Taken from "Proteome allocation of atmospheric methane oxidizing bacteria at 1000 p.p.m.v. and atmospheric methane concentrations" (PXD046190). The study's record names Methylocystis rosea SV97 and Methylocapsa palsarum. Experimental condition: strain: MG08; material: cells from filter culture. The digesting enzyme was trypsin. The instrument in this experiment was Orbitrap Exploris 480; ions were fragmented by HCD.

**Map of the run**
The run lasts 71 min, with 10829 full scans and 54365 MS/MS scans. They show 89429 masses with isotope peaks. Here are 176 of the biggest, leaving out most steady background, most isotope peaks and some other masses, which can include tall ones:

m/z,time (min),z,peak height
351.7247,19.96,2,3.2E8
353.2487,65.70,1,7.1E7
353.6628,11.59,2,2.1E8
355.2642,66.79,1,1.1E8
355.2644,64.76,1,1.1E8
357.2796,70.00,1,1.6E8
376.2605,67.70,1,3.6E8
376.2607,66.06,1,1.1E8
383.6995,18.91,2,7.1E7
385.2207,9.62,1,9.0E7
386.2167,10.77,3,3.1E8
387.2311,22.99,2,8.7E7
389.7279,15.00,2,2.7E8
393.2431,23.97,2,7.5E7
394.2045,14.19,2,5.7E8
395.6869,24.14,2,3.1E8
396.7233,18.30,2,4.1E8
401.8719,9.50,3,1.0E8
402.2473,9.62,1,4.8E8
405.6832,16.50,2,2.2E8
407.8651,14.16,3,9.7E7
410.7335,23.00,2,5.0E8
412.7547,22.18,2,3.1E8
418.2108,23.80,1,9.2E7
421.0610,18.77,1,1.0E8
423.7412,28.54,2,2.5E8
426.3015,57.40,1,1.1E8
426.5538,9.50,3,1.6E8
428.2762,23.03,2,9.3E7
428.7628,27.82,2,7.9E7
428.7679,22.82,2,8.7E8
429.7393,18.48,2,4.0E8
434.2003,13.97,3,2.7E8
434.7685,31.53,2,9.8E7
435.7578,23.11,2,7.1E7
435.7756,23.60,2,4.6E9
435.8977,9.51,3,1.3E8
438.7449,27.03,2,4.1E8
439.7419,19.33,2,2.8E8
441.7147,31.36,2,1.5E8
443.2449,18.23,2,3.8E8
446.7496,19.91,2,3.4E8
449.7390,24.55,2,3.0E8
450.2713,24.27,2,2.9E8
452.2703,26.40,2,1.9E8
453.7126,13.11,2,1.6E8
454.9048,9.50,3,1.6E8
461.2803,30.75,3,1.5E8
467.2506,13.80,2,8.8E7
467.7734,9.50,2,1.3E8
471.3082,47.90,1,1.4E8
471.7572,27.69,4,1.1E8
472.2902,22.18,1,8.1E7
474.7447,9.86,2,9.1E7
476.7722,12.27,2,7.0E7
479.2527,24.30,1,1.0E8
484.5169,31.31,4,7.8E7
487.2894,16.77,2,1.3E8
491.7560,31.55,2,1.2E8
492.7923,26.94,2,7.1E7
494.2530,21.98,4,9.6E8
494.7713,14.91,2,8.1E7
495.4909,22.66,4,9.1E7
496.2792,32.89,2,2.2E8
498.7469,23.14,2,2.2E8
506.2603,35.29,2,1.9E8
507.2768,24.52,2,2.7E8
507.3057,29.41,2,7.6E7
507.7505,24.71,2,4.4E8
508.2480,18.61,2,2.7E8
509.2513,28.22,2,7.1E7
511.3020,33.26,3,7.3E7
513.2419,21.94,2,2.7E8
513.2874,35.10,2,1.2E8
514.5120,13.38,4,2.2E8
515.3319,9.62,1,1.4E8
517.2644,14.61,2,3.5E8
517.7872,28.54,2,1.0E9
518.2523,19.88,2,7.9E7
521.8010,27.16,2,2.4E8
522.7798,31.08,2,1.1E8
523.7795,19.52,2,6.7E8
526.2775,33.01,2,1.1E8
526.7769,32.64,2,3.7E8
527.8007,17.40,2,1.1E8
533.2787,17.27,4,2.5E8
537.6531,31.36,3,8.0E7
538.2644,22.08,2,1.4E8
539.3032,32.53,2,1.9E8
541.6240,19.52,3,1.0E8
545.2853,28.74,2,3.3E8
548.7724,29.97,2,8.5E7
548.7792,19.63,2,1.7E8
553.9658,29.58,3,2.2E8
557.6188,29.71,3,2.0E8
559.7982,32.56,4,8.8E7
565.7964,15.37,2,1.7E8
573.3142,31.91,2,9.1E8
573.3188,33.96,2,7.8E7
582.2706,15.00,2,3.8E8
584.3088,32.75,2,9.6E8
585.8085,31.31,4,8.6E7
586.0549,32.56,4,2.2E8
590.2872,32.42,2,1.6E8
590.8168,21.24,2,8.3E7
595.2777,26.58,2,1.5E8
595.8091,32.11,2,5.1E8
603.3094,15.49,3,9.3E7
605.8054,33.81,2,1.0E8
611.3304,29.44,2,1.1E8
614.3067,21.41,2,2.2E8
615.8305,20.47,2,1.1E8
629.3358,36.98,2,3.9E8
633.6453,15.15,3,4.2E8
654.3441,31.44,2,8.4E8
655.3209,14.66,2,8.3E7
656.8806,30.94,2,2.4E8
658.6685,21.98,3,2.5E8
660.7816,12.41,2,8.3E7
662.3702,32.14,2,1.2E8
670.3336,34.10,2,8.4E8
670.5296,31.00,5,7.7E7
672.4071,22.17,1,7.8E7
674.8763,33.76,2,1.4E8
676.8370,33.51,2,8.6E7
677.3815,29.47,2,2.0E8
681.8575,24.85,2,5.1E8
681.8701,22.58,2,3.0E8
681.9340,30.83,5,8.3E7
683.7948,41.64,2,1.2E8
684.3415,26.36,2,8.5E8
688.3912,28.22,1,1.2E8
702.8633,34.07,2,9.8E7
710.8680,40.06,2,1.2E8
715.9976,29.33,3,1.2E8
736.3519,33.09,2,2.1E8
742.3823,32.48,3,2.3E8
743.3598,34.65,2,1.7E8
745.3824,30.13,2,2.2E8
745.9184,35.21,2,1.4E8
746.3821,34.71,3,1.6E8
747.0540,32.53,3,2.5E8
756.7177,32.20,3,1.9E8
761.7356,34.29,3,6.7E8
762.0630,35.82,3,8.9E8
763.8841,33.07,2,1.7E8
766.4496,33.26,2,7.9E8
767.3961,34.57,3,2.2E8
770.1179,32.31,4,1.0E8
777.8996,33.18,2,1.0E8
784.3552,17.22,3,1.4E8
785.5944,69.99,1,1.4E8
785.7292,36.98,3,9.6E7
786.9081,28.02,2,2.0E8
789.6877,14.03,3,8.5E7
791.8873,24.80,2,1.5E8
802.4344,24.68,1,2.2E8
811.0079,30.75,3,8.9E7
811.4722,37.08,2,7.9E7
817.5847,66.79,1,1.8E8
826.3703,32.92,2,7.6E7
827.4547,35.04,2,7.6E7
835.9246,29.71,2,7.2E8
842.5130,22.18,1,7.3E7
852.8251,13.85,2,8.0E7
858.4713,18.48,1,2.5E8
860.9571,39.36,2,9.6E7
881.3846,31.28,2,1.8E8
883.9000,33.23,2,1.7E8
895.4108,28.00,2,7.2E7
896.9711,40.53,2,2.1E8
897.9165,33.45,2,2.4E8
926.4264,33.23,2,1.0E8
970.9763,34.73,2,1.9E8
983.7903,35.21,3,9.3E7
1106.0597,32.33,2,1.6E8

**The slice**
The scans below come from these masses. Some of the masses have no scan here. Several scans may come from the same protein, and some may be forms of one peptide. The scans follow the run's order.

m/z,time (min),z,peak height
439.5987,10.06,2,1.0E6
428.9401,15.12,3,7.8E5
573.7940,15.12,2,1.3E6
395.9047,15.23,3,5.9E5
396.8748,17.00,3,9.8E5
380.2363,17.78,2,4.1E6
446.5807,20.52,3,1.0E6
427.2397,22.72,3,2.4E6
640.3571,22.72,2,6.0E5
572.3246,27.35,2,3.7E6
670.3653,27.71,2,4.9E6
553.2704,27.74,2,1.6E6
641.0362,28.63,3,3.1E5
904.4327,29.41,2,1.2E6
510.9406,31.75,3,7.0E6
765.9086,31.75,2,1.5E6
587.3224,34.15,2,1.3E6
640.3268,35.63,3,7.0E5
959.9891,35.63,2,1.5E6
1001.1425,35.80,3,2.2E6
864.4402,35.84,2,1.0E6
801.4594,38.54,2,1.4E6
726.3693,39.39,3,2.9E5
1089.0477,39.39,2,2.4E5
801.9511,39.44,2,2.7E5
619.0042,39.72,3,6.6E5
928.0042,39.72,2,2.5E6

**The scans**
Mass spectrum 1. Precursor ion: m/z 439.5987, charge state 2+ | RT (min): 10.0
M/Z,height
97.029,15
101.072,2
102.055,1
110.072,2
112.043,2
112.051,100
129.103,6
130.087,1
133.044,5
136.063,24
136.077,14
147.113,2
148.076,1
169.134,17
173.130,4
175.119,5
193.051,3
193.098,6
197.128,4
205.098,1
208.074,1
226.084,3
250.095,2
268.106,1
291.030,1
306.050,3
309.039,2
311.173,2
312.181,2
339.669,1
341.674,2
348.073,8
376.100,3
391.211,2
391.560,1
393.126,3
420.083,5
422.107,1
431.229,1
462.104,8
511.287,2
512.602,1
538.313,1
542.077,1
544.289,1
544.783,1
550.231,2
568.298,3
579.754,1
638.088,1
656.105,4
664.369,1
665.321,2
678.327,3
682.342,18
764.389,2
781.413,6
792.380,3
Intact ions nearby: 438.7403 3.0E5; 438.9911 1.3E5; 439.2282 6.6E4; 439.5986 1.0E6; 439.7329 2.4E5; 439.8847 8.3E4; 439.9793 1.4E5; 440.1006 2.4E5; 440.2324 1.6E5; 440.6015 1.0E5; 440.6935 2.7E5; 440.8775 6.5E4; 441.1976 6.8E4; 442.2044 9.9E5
Proposed sequence: unassigned

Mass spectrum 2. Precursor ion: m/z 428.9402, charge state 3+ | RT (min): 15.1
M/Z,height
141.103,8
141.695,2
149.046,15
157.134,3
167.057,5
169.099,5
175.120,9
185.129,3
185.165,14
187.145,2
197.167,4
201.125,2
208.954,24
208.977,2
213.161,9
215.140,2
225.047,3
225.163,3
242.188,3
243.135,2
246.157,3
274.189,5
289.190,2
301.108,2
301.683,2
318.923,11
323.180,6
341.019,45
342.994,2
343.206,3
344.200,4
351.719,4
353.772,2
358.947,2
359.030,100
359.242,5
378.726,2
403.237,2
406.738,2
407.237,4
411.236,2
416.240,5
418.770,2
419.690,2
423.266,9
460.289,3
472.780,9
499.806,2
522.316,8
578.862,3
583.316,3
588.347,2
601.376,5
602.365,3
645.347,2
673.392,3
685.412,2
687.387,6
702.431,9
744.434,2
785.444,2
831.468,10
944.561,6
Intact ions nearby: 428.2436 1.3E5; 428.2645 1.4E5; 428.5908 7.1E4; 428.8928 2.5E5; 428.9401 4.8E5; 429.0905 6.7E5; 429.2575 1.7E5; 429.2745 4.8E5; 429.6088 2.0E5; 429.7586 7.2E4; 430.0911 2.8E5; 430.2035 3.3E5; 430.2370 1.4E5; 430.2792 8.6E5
Proposed sequence: KLVLETGK(cam)IAR (75%) or none of these (25%)
Source protein: Polyribonucleotide nucleotidyltransferase (pnp, A0A1I3VZN9), if the peptide is right
Fragment annotation: y1 = 175.120; b2-NH3 = 225.163; b2 = 242.188; y2 = 246.157; y6-NH3^2+ = 343.206; y6^2+ = 351.719; y3 = 359.242; y7-H2O^2+ = 407.237; y7^2+ = 416.240; parent-NH3^3+ = 423.266; y8^2+ = 472.780; y9^2+ = 522.316; y10^2+ = 578.862; y5 = 601.376; y6-NH3 = 685.412; y6 = 702.431; y7 = 831.468; y8 = 944.561

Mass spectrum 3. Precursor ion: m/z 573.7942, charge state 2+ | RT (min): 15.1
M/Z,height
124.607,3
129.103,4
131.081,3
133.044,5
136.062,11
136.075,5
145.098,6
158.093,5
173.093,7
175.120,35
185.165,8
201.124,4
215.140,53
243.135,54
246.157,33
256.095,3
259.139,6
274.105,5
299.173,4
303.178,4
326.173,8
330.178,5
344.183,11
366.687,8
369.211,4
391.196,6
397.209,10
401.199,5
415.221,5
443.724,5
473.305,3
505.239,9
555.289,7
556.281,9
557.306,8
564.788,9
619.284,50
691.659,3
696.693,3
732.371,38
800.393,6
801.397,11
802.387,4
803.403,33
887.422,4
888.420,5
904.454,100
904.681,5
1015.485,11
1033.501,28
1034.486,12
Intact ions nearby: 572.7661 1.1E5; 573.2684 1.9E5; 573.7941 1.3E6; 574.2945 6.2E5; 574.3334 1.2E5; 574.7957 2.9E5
Proposed sequence: IETAINNTN(deam)R (98%)
Source protein: Glutamate synthase [NADPH] large chain (SAMN05444581_110116, A0A1I4AIP6)
Fragment annotation: internal TA-CO = 145.098; y1-NH3 = 158.093; internal TA = 173.093; y1 = 175.120; a2 = 215.140; b2 = 243.135; internal AIN = 299.173; b3-H2O = 326.173; b3 = 344.183; y6^2+ = 366.687; y3 = 391.196; b4-H2O = 397.209; b4 = 415.221; y8-H2O^2+ = 443.724; y4 = 505.239; parent-H2O^2+ = 564.788; y5 = 619.284; y6 = 732.371; y7 = 803.403; y8-NH3 = 887.422; y8 = 904.454; y9-H2O = 1015.485; y9 = 1033.501

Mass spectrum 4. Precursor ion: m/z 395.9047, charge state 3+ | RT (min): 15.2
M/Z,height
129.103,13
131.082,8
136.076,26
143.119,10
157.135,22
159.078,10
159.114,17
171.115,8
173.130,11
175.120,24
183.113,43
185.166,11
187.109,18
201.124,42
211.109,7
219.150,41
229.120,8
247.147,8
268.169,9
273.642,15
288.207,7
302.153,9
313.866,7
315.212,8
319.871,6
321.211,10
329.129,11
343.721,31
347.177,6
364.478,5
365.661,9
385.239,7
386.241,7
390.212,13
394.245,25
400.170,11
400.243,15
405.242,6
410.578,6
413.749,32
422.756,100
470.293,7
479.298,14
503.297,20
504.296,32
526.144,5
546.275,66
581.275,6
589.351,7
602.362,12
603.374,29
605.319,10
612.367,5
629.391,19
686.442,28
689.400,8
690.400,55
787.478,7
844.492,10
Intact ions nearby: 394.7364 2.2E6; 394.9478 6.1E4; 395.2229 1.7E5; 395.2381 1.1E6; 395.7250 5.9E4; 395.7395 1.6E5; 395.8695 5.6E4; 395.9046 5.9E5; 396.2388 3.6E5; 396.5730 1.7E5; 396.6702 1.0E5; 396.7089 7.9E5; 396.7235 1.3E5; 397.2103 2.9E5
Proposed sequence: EVIGTGGK(cam)VIR (70%) or none of these (30%)
Source protein: Polyribonucleotide nucleotidyltransferase (pnp, A0A1I3VZN9), if the peptide is right
Fragment annotation: y1 = 175.120; a2 = 201.124; b2-H2O = 211.109; b2 = 229.120; y2 = 288.207; y5^2+ = 315.212; y6^2+ = 343.721; y7-H2O^2+ = 385.239; y7^2+ = 394.245; y8-H2O^2+ = 413.749; y8^2+ = 422.756; y9-H2O^2+ = 470.293; y9^2+ = 479.298; y6 = 686.442; y7 = 787.478

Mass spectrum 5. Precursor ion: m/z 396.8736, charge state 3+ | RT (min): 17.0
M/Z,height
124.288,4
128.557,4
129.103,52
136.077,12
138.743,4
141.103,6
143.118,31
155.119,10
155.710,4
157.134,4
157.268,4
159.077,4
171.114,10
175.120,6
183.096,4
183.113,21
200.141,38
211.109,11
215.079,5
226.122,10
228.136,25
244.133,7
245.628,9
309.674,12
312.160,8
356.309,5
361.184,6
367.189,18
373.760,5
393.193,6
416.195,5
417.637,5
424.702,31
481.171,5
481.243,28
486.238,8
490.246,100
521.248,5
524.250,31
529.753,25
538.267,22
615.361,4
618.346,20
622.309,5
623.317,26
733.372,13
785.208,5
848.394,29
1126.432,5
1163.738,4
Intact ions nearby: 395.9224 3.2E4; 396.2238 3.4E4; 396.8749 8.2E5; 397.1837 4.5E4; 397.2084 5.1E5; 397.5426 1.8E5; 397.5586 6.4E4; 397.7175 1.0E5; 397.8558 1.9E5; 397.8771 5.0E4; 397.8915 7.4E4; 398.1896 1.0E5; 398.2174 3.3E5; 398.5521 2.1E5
Proposed sequence: INIDDDGTVKV (90%)
Source protein: Polyribonucleotide nucleotidyltransferase (pnp, A0A1I3VZN9)
Fragment annotation: a2 = 200.141; b2-NH3 = 211.109; b2 = 228.136; y6^2+ = 309.674; y7^2+ = 367.189; y8-NH3^2+ = 416.195; y8^2+ = 424.702; y9^2+ = 481.243; y10-NH3^2+ = 529.753; y10^2+ = 538.267; y6 = 618.346; y7 = 733.372; y8 = 848.394

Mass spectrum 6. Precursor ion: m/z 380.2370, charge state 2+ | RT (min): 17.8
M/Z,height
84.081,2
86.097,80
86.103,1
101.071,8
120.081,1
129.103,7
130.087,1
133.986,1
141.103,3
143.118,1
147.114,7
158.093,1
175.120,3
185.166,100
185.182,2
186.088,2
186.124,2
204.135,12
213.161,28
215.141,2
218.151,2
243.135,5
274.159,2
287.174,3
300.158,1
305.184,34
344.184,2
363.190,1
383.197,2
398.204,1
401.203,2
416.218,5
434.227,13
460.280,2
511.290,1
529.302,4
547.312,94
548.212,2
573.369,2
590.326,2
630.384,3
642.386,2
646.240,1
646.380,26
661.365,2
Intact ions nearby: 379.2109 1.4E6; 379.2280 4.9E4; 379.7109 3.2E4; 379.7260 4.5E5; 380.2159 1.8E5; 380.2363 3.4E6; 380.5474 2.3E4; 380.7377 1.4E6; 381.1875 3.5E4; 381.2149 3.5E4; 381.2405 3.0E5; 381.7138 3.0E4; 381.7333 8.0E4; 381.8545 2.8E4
Proposed sequence: LVLETGK (99%)
Source protein: Polyribonucleotide nucleotidyltransferase (pnp, A0A1I3VZN9)
Fragment annotation: imm(K-NH3) = 84.081; imm(L/I) = 86.097; y1-H2O = 129.103; y1-NH3 = 130.087; y1 = 147.114; a2 = 185.166; y2-H2O = 186.124; y2 = 204.135; b2 = 213.161; internal LE-CO = 215.141; internal LE = 243.135; y5^2+ = 274.159; y3-H2O = 287.174; y3 = 305.184; internal LET = 344.184; internal LETG = 401.203; y4-H2O = 416.218; y4 = 434.227; y5-H2O = 529.302; y5 = 547.312; y6 = 646.380

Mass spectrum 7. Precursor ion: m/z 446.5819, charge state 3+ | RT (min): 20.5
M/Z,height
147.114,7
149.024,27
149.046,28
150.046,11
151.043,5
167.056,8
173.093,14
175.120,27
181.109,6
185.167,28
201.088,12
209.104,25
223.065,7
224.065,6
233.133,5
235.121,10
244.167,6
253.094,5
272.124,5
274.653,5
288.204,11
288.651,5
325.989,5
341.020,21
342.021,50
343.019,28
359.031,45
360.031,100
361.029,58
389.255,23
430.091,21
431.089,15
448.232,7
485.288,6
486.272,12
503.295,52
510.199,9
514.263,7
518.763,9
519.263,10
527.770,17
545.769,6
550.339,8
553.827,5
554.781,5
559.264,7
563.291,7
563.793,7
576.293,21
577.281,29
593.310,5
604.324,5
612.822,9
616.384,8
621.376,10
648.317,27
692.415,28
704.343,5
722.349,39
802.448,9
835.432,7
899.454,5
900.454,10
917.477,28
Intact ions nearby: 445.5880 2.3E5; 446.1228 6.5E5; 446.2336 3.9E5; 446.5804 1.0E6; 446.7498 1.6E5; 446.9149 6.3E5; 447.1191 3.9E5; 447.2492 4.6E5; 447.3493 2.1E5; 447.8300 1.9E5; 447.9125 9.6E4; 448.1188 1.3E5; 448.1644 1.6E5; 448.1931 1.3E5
Proposed sequence: LVAHN(deam)GEINTLR (99%)
Source protein: Glutamate synthase [NADPH] large chain (SAMN05444581_110116, A0A1I4AIP6)
Fragment annotation: y1 = 175.120; a2 = 185.167; y2 = 288.204; y3 = 389.255; y4-H2O = 485.288; y4-NH3 = 486.272; y4 = 503.295; y9-H2O^2+ = 518.763; b5-NH3 = 519.263; y9^2+ = 527.770; y10-NH3^2+ = 554.781; y10^2+ = 563.291; y10^2+ isotope = 563.793; b6 = 593.310; y11^2+ = 612.822; y5 = 616.384; b7-H2O = 704.343; b7 = 722.349; y7 = 802.448; b8 = 835.432; y8-H2O = 899.454; y8-NH3 = 900.454; y8 = 917.477

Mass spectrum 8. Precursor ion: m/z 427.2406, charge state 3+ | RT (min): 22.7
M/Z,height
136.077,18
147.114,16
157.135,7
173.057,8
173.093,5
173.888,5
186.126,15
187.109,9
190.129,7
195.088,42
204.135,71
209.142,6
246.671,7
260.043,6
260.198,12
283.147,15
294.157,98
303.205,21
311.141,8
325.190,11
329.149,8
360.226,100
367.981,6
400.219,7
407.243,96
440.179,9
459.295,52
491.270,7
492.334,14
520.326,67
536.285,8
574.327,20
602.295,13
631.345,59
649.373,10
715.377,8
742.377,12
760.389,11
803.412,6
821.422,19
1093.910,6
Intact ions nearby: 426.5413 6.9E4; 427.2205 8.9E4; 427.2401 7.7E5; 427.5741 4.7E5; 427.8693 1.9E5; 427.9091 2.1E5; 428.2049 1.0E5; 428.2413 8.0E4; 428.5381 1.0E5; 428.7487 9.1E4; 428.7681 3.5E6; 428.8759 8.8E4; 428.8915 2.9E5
Proposed sequence: GHVLIEGDVGVGK (99%)
Source protein: MoxR family ATPase (F7D13_08095, A0ABX6EGT6, Methylocystis rosea)
Fragment annotation: y1 = 147.114; internal GD = 173.057; y2-H2O = 186.126; y2-NH3 = 187.109; b2 = 195.088; y2 = 204.135; b3 = 294.157; y3 = 303.205; b6^2+ = 325.190; internal GDVG = 329.149; y4 = 360.226; b4 = 407.243; y5 = 459.295; a5 = 492.334; b5 = 520.326; y6 = 574.327; y7 = 631.345; b6 = 649.373; y8-H2O = 742.377; y8 = 760.389; b8-H2O = 803.412; b8 = 821.422

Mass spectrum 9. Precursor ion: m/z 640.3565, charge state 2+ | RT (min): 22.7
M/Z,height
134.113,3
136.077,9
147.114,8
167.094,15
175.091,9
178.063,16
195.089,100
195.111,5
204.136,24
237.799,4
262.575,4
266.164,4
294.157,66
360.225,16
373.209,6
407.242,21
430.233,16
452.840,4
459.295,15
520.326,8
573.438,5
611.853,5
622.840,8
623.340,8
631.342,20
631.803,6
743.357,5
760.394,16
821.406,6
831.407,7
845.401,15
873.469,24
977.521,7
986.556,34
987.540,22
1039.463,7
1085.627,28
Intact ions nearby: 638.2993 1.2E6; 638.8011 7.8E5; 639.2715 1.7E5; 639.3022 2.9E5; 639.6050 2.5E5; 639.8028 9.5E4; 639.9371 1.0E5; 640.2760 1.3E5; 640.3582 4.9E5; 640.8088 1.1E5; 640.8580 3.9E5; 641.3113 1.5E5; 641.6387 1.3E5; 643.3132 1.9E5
Same neutral mass as scan 8, in a different charge state and at about the same time. Recurring here: scan 8's b5, b8, y1, y2, y4, y5, y7 and y8.
Proposed sequence: GHVLIEGDVGVGK (99%)
Source protein: MoxR family ATPase (F7D13_08095, A0ABX6EGT6, Methylocystis rosea)
Fragment annotation: y1 = 147.114; a2 = 167.094; b2 = 195.089; y2 = 204.136; a3 = 266.164; b3 = 294.157; y4 = 360.225; b4 = 407.242; y5 = 459.295; b5 = 520.326; y12^2+ = 611.853; y7 = 631.342; y8-NH3 = 743.357; y8 = 760.394; b8 = 821.406; y9 = 873.469; b10 = 977.521; y10 = 986.556; y11 = 1085.627

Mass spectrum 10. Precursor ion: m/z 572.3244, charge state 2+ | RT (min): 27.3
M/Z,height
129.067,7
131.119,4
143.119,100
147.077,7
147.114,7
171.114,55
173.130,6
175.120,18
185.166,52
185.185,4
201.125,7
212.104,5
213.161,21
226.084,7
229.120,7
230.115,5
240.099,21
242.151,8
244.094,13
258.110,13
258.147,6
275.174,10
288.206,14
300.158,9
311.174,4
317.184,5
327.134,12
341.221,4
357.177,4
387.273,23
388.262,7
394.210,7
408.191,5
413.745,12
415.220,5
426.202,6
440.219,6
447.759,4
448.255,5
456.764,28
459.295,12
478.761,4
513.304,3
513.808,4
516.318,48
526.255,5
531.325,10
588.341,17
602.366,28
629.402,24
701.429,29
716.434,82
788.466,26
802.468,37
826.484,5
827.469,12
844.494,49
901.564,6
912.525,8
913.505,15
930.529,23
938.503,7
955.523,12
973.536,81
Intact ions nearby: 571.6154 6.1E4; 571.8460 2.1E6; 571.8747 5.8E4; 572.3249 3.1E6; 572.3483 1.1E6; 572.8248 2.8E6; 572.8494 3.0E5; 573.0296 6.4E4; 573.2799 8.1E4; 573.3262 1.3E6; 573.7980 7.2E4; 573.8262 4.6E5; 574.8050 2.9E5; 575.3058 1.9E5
Proposed sequence: AVEQSIEVIR (99%)
Source protein: Protein translocase subunit SecD (secD, A0ABX6EH91, Methylocystis rosea)
Fragment annotation: a2 = 143.119; b2 = 171.114; internal SI-CO = 173.130; y1 = 175.120; internal VI-CO = 185.166; internal SI = 201.125; internal VI = 213.161; internal VE = 229.120; internal EQ-CO = 230.115; internal EQ-H2O = 240.099; internal EQ = 258.110; y2 = 288.206; b3 = 300.158; internal VEQ = 357.177; y3 = 387.273; y7-H2O^2+ = 413.745; y8-NH3^2+ = 478.761; y4 = 516.318; y5 = 629.402; y6 = 716.434; y7-H2O = 826.484; y7-NH3 = 827.469; y7 = 844.494; y8-H2O = 955.523; y8 = 973.536

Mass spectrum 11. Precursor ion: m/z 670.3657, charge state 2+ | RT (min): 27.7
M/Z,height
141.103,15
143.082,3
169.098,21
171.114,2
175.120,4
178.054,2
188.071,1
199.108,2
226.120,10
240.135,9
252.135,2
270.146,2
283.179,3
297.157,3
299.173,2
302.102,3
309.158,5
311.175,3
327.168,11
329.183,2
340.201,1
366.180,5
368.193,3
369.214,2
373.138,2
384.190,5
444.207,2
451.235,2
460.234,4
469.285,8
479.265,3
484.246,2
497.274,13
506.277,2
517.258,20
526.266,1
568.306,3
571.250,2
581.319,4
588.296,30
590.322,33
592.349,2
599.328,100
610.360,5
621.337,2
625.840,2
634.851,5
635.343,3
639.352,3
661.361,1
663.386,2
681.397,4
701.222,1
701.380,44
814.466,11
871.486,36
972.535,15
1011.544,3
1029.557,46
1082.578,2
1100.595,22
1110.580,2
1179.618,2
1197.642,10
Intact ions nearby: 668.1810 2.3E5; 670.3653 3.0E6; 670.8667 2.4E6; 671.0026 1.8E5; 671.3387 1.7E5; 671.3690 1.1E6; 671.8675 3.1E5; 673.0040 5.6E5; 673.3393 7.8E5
Proposed sequence: AAPAGTGIIAGGPMR (99%)
Source protein: Small ribosomal subunit protein uS5 (rpsE, A0A1I3YBE0)
Fragment annotation: internal AP-CO = 141.103; b2 = 143.082; internal AP = 169.098; internal GI = 171.114; y1 = 175.120; internal PAG = 226.120; b3 = 240.135; a4 = 283.179; internal APAG = 297.157; internal IAGG = 299.173; b4 = 311.175; internal PAGT = 327.168; internal GTGI = 329.183; a5 = 340.201; b5 = 368.193; internal PAGTG = 384.190; b6-H2O = 451.235; y4 = 460.234; internal PAGTGI = 497.274; y11-H2O^2+ = 506.277; y5 = 517.258; b7 = 526.266; y6 = 588.296; y13-H2O^2+ = 590.322; y13^2+ = 599.328; b8-H2O = 621.337; y14-H2O^2+ = 625.840; y14^2+ = 634.851; b8 = 639.352; parent-H2O^2+ = 661.361; y7 = 701.380; y8 = 814.466; y9 = 871.486; y10 = 972.535; y11-H2O = 1011.544; y11 = 1029.557; y12-H2O = 1082.578; y12 = 1100.595; y13 = 1197.642

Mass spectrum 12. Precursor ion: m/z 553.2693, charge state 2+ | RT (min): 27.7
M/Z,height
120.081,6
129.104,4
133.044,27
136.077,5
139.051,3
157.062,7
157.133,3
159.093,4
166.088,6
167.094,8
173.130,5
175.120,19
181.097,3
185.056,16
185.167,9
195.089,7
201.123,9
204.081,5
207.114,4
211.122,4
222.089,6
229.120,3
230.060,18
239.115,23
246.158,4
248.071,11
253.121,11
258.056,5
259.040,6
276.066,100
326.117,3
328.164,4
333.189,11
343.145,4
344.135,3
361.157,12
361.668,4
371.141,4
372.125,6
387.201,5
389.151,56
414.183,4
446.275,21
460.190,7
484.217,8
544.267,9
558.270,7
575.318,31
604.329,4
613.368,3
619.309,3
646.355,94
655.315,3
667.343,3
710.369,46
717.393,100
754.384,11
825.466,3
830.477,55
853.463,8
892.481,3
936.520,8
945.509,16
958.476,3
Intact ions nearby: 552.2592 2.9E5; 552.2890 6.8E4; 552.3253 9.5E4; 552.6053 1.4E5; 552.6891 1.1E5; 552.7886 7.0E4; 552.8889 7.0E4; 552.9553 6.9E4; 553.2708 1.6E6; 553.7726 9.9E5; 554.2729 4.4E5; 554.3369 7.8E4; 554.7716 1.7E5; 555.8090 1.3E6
Proposed sequence: C(cam)DLAAELSAR (99%)
Source protein: Bacterioferritin (SAMN05444581_10674, A0A1I3YNT0)
Fragment annotation: a1 = 133.044; internal LS-CO = 173.130; y1 = 175.120; internal LS = 201.123; internal DL = 229.120; y2 = 246.158; a2 = 248.071; b2-H2O = 258.056; b2 = 276.066; y3 = 333.189; a3 = 361.157; b3-H2O = 371.141; b3 = 389.151; y4 = 446.275; b4 = 460.190; parent-H2O^2+ = 544.267; y5 = 575.318; y6 = 646.355; y7 = 717.393; y8 = 830.477; y9 = 945.509

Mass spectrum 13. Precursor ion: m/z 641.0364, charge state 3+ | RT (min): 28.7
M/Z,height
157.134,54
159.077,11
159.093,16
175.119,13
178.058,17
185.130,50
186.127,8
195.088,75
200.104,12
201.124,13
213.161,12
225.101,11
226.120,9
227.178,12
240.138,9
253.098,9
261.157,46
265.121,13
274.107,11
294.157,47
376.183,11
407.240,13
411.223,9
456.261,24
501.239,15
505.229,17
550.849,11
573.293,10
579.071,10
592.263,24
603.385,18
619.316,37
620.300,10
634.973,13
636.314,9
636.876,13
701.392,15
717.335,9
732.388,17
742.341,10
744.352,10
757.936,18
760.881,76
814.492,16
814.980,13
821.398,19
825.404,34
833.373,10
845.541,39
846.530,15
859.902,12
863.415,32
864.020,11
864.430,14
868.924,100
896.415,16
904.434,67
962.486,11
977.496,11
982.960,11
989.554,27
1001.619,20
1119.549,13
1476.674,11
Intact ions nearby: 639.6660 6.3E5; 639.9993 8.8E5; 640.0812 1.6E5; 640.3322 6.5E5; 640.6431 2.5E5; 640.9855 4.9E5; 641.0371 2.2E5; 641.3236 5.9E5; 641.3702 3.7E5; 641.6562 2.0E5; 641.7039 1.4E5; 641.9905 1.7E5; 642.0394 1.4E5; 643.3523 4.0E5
Against scan 8, the neutral mass is about 641.39 Da heavier. Shared peaks include that scan's b2, b3 and b4. Shifted by that mass: that scan's y4 to 1001.619 (y9 here).
Proposed sequence: GHVLIEGDVGVGK(cam)TTLLR (70%) or none of these (30%)
Source protein: MoxR family ATPase (F7D13_08095, A0ABX6EGT6, Methylocystis rosea), if the peptide is right
Fragment annotation: y1 = 175.119; b2 = 195.088; b3 = 294.157; b4 = 407.240; y10^2+ = 550.849; y5 = 603.385; y12^2+ = 636.876; y13^2+ = 701.392; y14^2+ = 757.936; y16^2+ = 864.020; b10 = 977.496; y9 = 1001.619

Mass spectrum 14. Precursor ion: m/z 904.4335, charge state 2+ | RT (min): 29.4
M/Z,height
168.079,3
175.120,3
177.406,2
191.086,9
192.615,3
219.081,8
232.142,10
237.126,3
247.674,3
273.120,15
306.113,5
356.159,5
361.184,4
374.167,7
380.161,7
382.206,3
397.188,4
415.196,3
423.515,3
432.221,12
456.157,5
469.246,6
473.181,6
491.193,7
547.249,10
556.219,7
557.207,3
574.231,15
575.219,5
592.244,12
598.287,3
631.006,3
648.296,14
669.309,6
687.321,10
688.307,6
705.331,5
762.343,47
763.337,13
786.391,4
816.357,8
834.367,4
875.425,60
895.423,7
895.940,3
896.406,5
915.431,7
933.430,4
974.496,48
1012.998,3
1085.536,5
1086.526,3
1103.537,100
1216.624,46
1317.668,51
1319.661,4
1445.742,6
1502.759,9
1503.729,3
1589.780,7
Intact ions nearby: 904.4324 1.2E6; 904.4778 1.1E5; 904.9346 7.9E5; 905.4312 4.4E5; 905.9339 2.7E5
Proposed sequence: SMSGQTIEVINTDAEGR (60%) or SMSGQTIEIVNTDAEGR (15%) or none of these (25%)
Fragment annotation, taking the likeliest candidate: y1 = 175.120; a2 = 191.086; b2 = 219.081; y2 = 232.142; internal SGQ = 273.120; b3 = 306.113; y3 = 361.184; internal SGQT = 374.167; y4-NH3 = 415.196; y4 = 432.221; b5-H2O = 473.181; b5 = 491.193; y5 = 547.249; b6-H2O = 574.231; b6-NH3 = 575.219; b6 = 592.244; y6 = 648.296; b7-H2O = 687.321; b7-NH3 = 688.307; b7 = 705.331; y7 = 762.343; y15-H2O^2+ = 786.391; b8-H2O = 816.357; b8 = 834.367; y8 = 875.425; parent-H2O^2+ = 895.423; b9-H2O = 915.431; b9 = 933.430; y9 = 974.496; y10-H2O = 1085.536; y10 = 1103.537; y11 = 1216.624; y12 = 1317.668; y13 = 1445.742; y14 = 1502.759; y15 = 1589.780

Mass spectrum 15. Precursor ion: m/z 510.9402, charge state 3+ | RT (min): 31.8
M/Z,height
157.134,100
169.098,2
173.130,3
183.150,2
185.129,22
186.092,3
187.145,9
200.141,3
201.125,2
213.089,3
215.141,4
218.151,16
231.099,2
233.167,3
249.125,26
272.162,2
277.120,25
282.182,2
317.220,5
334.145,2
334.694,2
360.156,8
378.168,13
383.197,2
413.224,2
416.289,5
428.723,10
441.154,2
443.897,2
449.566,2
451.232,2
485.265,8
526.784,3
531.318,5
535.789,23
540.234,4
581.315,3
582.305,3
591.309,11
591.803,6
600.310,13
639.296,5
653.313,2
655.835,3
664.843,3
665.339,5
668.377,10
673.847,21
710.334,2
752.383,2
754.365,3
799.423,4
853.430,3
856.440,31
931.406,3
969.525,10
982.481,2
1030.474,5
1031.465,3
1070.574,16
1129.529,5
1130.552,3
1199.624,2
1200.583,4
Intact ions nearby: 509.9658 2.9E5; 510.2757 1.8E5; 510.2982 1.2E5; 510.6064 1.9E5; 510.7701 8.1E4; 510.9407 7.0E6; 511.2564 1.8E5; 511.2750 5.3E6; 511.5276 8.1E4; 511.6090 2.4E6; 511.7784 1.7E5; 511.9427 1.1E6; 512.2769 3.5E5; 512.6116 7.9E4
Proposed sequence: AIFETLGMHDVVAK (99%)
Source protein: Small ribosomal subunit protein uS5 (rpsE, A0A1I3YBE0)
Fragment annotation: a2 = 157.134; b2 = 185.129; internal TL-CO = 187.145; y2-H2O = 200.141; y2-NH3 = 201.125; internal ET-H2O = 213.089; internal TL = 215.141; y2 = 218.151; internal ET = 231.099; internal FE-CO = 249.125; internal TLG = 272.162; internal FE = 277.120; y3 = 317.220; y6^2+ = 334.694; internal FET-H2O = 360.156; internal FET = 378.168; y4 = 416.289; y8^2+ = 428.723; y12^3+ = 449.566; internal HDVV = 451.232; y9^2+ = 485.265; y10-H2O^2+ = 526.784; y5 = 531.318; y10^2+ = 535.789; y11-H2O^2+ = 591.309; y11-NH3^2+ = 591.803; y11^2+ = 600.310; y12-H2O^2+ = 664.843; y12-NH3^2+ = 665.339; y6 = 668.377; y12^2+ = 673.847; y7 = 799.423; y8 = 856.440; y9 = 969.525; b9-H2O = 982.481; y10 = 1070.574; y11 = 1199.624

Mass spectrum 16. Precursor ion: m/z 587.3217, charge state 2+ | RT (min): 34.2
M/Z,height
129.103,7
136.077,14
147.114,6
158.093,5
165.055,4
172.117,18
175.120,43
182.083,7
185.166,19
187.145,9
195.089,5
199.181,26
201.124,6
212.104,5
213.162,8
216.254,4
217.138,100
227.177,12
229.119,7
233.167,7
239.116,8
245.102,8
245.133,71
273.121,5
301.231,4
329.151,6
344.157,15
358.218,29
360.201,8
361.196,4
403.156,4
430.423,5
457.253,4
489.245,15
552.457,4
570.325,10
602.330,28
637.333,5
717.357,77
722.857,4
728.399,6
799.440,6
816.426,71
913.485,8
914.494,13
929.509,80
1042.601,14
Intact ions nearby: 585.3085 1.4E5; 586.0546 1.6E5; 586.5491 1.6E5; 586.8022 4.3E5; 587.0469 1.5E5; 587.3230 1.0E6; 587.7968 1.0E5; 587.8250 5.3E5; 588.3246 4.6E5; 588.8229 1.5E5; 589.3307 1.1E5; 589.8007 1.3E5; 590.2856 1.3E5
Proposed sequence: MLLVDLEQGR (99%)
Source protein: Glutamate synthase [NADPH] large chain (SAMN05444581_110116, A0A1I4AIP6)
Fragment annotation: y1-NH3 = 158.093; y1 = 175.120; internal LV-CO = 185.166; internal LL-CO = 199.181; internal DL-CO = 201.124; internal LV = 213.162; a2 = 217.138; internal LL = 227.177; internal DL = 229.119; b2 = 245.133; b3 = 358.218; y3 = 360.201; y4 = 489.245; y5 = 602.330; y6 = 717.357; y7 = 816.426; y8 = 929.509; y9 = 1042.601

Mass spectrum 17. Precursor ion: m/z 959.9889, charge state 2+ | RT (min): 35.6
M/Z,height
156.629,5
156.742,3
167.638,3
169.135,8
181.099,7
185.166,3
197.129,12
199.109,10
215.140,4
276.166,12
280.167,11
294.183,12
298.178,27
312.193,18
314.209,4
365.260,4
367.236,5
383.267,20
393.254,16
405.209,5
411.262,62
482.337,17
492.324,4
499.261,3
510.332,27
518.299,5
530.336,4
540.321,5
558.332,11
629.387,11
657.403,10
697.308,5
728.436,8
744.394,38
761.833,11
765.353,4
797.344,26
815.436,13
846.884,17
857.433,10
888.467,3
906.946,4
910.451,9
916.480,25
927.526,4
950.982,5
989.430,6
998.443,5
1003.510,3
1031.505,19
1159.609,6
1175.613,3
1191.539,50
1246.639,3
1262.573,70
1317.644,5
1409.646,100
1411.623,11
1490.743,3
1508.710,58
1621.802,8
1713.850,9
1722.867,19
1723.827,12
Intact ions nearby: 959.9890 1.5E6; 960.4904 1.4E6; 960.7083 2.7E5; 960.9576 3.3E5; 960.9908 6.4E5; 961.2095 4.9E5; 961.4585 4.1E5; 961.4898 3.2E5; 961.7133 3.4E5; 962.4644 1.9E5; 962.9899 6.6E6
Proposed sequence: VPTIVFAC(cam)DTAPELETR (99%)
Source protein: Flavoprotein (EHO51_11415, A0A3G8M7X4, Methylocystis rosea)
Fragment annotation: a2 = 169.135; internal PT-H2O = 181.099; b2 = 197.129; internal PT = 199.109; internal TI = 215.140; y2 = 276.166; b3-H2O = 280.167; internal PTI-H2O = 294.183; b3 = 298.178; internal PTI = 312.193; internal TIV = 314.209; a4 = 383.267; b4-H2O = 393.254; y3 = 405.209; b4 = 411.262; a5 = 482.337; b5-H2O = 492.324; b5 = 510.332; y4 = 518.299; internal PTIVF = 558.332; b6 = 657.403; b7 = 728.436; y6 = 744.394; y7 = 815.436; b8 = 888.467; y16^2+ = 910.451; y8 = 916.480; parent-H2O^2+ = 950.982; b9 = 1003.510; y9 = 1031.505; y10 = 1191.539; y11 = 1262.573; y12 = 1409.646; y13 = 1508.710; y14 = 1621.802; y15 = 1722.867

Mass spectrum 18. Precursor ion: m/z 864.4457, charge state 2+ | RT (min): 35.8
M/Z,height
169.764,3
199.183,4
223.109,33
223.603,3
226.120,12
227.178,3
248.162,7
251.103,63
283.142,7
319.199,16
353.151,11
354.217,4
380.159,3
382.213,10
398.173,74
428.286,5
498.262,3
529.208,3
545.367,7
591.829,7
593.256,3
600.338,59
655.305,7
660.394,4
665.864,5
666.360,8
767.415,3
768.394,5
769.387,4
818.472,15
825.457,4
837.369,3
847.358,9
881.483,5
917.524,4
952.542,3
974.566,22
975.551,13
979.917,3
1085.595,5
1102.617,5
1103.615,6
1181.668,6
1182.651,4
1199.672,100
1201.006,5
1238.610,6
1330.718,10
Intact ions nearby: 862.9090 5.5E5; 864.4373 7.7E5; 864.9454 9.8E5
Proposed sequence: SYFMPQGVSADLIATK (99%)
Source protein: Acetyl-CoA C-acetyltransferase (SAMN05444581_101232, A0A1I3W298)
Fragment annotation: internal LI-CO = 199.183; a2 = 223.109; internal PQ = 226.120; internal LI = 227.178; y2 = 248.162; b2 = 251.103; internal PQG = 283.142; y3 = 319.199; b3-H2O = 380.159; internal PQGV = 382.213; b3 = 398.173; b4 = 529.208; y5 = 545.367; y12-NH3^2+ = 591.829; y12^2+ = 600.338; y6 = 660.394; y13^2+ = 665.864; y13^2+ isotope = 666.360; y8 = 818.472; y9 = 917.524; y10 = 974.566; y11-NH3 = 1085.595; y11 = 1102.617; y11 isotope = 1103.615; y12-H2O = 1181.668; y12-NH3 = 1182.651; y12 = 1199.672; y13 = 1330.718

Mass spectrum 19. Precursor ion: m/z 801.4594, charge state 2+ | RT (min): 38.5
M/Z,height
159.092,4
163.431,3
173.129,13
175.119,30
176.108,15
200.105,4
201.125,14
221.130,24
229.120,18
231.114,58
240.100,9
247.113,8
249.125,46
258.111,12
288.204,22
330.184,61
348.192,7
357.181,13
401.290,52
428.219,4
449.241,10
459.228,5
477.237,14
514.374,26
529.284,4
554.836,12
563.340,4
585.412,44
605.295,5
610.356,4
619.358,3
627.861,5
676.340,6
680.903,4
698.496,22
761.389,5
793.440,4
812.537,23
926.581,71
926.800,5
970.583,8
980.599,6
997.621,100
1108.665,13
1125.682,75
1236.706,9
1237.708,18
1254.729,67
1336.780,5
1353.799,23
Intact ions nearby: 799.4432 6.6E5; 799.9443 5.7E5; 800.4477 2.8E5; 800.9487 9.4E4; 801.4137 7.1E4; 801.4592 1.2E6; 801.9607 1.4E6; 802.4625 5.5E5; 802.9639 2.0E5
Proposed sequence: FTVEQANNLAILLR (99%)
Source protein: Protein translocase subunit SecD (secD, A0ABX6EH91, Methylocystis rosea)
Fragment annotation: internal TV-CO = 173.129; y1 = 175.119; internal QA = 200.105; internal TV = 201.125; a2 = 221.130; internal VE = 229.120; b2-H2O = 231.114; internal EQ-H2O = 240.100; b2 = 249.125; internal EQ = 258.111; y2 = 288.204; b3-H2O = 330.184; b3 = 348.192; internal VEQ = 357.181; y3 = 401.290; internal VEQA = 428.219; a4 = 449.241; b4-H2O = 459.228; b4 = 477.237; y4 = 514.374; y10-NH3^2+ = 554.836; y10^2+ = 563.340; y5 = 585.412; b5 = 605.295; y11-NH3^2+ = 619.358; y11^2+ = 627.861; b6 = 676.340; y6 = 698.496; y7 = 812.537; y8 = 926.581; y9-NH3 = 980.599; y9 = 997.621; y10-NH3 = 1108.665; y10 = 1125.682; y11-H2O = 1236.706; y11-NH3 = 1237.708; y11 = 1254.729; y12-NH3 = 1336.780; y12 = 1353.799

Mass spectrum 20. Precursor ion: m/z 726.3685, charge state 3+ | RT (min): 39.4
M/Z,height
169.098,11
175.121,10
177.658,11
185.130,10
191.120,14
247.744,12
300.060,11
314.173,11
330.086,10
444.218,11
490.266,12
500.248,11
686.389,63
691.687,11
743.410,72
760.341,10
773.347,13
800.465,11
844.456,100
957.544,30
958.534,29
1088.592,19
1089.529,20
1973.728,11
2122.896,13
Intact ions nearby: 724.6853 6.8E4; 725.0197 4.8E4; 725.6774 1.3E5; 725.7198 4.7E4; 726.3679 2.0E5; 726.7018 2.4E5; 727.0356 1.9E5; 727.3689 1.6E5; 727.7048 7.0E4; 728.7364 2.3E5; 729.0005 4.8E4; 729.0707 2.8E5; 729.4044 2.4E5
Proposed sequence: AFANIGSEPAMMLTGPVDVTR (90%)
Source protein: Acetyl-CoA C-acetyltransferase (SAMN05444581_101232, A0A1I3W298)
Fragment annotation: internal PA = 169.098; y1 = 175.121; a2 = 191.120; internal VDV = 314.173; y4 = 490.266; y6 = 686.389; y7 = 743.410; b8-NH3 = 773.347; y8 = 844.456; y9 = 957.544; y10 = 1088.592

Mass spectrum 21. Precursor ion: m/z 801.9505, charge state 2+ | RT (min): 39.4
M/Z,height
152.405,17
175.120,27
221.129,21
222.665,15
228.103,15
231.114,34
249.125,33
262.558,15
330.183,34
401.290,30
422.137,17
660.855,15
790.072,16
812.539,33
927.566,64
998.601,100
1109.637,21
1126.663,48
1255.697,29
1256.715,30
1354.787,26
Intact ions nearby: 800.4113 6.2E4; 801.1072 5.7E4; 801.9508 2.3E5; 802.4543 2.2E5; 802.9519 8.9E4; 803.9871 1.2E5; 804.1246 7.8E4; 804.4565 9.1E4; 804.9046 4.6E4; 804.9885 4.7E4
Relative to scan 19, the neutral mass is about 0.98 Da heavier. Shared peaks include that scan's b2, y1, y3 and y7. Shifted by that mass: scan 19's y8 to 927.566, y9 to 998.601, y10 to 1126.663, y11 to 1255.697, y12 to 1354.787.
Proposed sequence: FTVEQAN(deam)NLAILLR (95%)
Source protein: Protein translocase subunit SecD (secD, A0ABX6EH91, Methylocystis rosea)
Fragment annotation: y1 = 175.120; a2 = 221.129; b2-H2O = 231.114; b2 = 249.125; b3-H2O = 330.183; y3 = 401.290; y7 = 812.539; y8 = 927.566; y9 = 998.601; y10-NH3 = 1109.637; y10 = 1126.663; y11 = 1255.697; y12 = 1354.787

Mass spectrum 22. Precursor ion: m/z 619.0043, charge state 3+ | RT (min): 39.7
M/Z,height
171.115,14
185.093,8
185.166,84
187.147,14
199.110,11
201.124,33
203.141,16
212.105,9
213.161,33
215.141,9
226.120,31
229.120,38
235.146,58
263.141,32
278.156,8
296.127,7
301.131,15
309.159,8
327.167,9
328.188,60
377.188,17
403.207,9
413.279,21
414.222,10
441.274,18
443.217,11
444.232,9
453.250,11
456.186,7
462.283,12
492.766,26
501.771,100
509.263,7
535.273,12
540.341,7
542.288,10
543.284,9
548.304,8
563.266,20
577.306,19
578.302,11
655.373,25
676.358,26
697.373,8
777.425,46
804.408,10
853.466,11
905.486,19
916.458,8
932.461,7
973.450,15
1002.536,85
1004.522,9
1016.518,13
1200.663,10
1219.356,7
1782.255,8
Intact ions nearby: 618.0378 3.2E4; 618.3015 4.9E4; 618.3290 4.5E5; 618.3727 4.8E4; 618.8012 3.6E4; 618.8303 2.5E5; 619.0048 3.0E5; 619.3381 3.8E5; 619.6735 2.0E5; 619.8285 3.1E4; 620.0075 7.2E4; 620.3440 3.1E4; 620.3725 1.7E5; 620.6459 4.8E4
Proposed sequence: VLDIVDPTPQTVDALMK (99%)
Source protein: Small ribosomal subunit protein uS10 (rpsJ, A0A1I3YCQ6)
Fragment annotation: internal PT-CO = 171.115; a2 = 185.166; internal PT = 199.110; internal TV = 201.124; b2 = 213.161; internal PQ = 226.120; internal LD = 229.120; y2 = 278.156; internal TPQ-H2O = 309.159; internal TPQ = 327.167; b3 = 328.188; a4 = 413.279; b4 = 441.274; internal DIVD = 443.217; y8-H2O^2+ = 444.232; y8^2+ = 453.250; y4 = 462.283; y9-H2O^2+ = 492.766; y9^2+ = 501.771; b5 = 540.341; y10-H2O^2+ = 543.284; y5 = 577.306; b6 = 655.373; y7 = 777.425; b8 = 853.466; y8 = 905.486; y9 = 1002.536

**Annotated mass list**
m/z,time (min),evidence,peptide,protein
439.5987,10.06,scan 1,unknown,-
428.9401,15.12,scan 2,KLVLETGK(cam)IAR (uncertain),"pnp, if the peptide is right"
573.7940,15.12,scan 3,IETAINNTN(deam)R,Glutamate synthase [NADPH] large chain (A0A1I4AIP6)
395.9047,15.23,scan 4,EVIGTGGK(cam)VIR (uncertain),"pnp, if the peptide is right"
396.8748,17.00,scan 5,INIDDDGTVKV,pnp
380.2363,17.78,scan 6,LVLETGK,pnp
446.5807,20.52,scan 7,LVAHN(deam)GEINTLR,Glutamate synthase [NADPH] large chain (A0A1I4AIP6)
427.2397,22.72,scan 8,GHVLIEGDVGVGK,MoxR family ATPase (A0ABX6EGT6)
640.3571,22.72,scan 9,GHVLIEGDVGVGK,MoxR family ATPase (A0ABX6EGT6)
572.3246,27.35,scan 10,AVEQSIEVIR,secD
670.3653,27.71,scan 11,AAPAGTGIIAGGPMR,rpsE
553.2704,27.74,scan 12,C(cam)DLAAELSAR,Bacterioferritin (A0A1I3YNT0)
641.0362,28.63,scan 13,GHVLIEGDVGVGK(cam)TTLLR (uncertain),"MoxR family ATPase (A0ABX6EGT6), if the peptide is right"
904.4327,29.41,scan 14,SMSGQTIEVINTDAEGR (uncertain),-
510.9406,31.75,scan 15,AIFETLGMHDVVAK,rpsE
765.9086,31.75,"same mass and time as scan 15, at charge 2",AIFETLGMHDVVAK,rpsE
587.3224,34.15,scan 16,MLLVDLEQGR,Glutamate synthase [NADPH] large chain (A0A1I4AIP6)
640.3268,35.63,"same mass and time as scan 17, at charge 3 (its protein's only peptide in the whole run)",VPTIVFAC(cam)DTAPELETR,Flavoprotein (A0A3G8M7X4) (rests on one peptide)
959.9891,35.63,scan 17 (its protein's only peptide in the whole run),VPTIVFAC(cam)DTAPELETR,Flavoprotein (A0A3G8M7X4) (rests on one peptide)
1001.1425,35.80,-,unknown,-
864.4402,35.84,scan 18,SYFMPQGVSADLIATK,Acetyl-CoA C-acetyltransferase (A0A1I3W298)
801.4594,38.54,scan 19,FTVEQANNLAILLR,secD
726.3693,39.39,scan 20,AFANIGSEPAMMLTGPVDVTR,Acetyl-CoA C-acetyltransferase (A0A1I3W298)
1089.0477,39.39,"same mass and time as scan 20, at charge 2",AFANIGSEPAMMLTGPVDVTR,Acetyl-CoA C-acetyltransferase (A0A1I3W298)
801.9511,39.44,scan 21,FTVEQAN(deam)NLAILLR,secD
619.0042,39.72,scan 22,VLDIVDPTPQTVDALMK,rpsJ
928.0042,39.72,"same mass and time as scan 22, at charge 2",VLDIVDPTPQTVDALMK,rpsJ

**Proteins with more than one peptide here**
- Scans 3, 7 and 16: 3 peptides of Glutamate synthase [NADPH] large chain (SAMN05444581_110116, A0A1I4AIP6). These scans cover residues 272-283, 435-444 and 1288-1297 of its 1568 residues.
- Scans 5 and 6: 2 peptides of Polyribonucleotide nucleotidyltransferase (pnp, A0A1I3VZN9). These scans cover residues 16-22 and 588-598 of its 715 residues. Scans 2 and 4 may belong here too.
- Scans 10, 19 and 21: 2 peptides of Protein translocase subunit SecD (secD, A0ABX6EH91, Methylocystis rosea). These scans cover residues 165-174 and 328-341 of its 530 residues.
- Scans 11 and 15: 2 peptides of Small ribosomal subunit protein uS5 (rpsE, A0A1I3YBE0). These scans cover residues 108-136 of its 189 residues.
- Scans 18 and 20: 2 peptides of Acetyl-CoA C-acetyltransferase (SAMN05444581_101232, A0A1I3W298). These scans cover residues 147-162 and 291-311 of its 406 residues.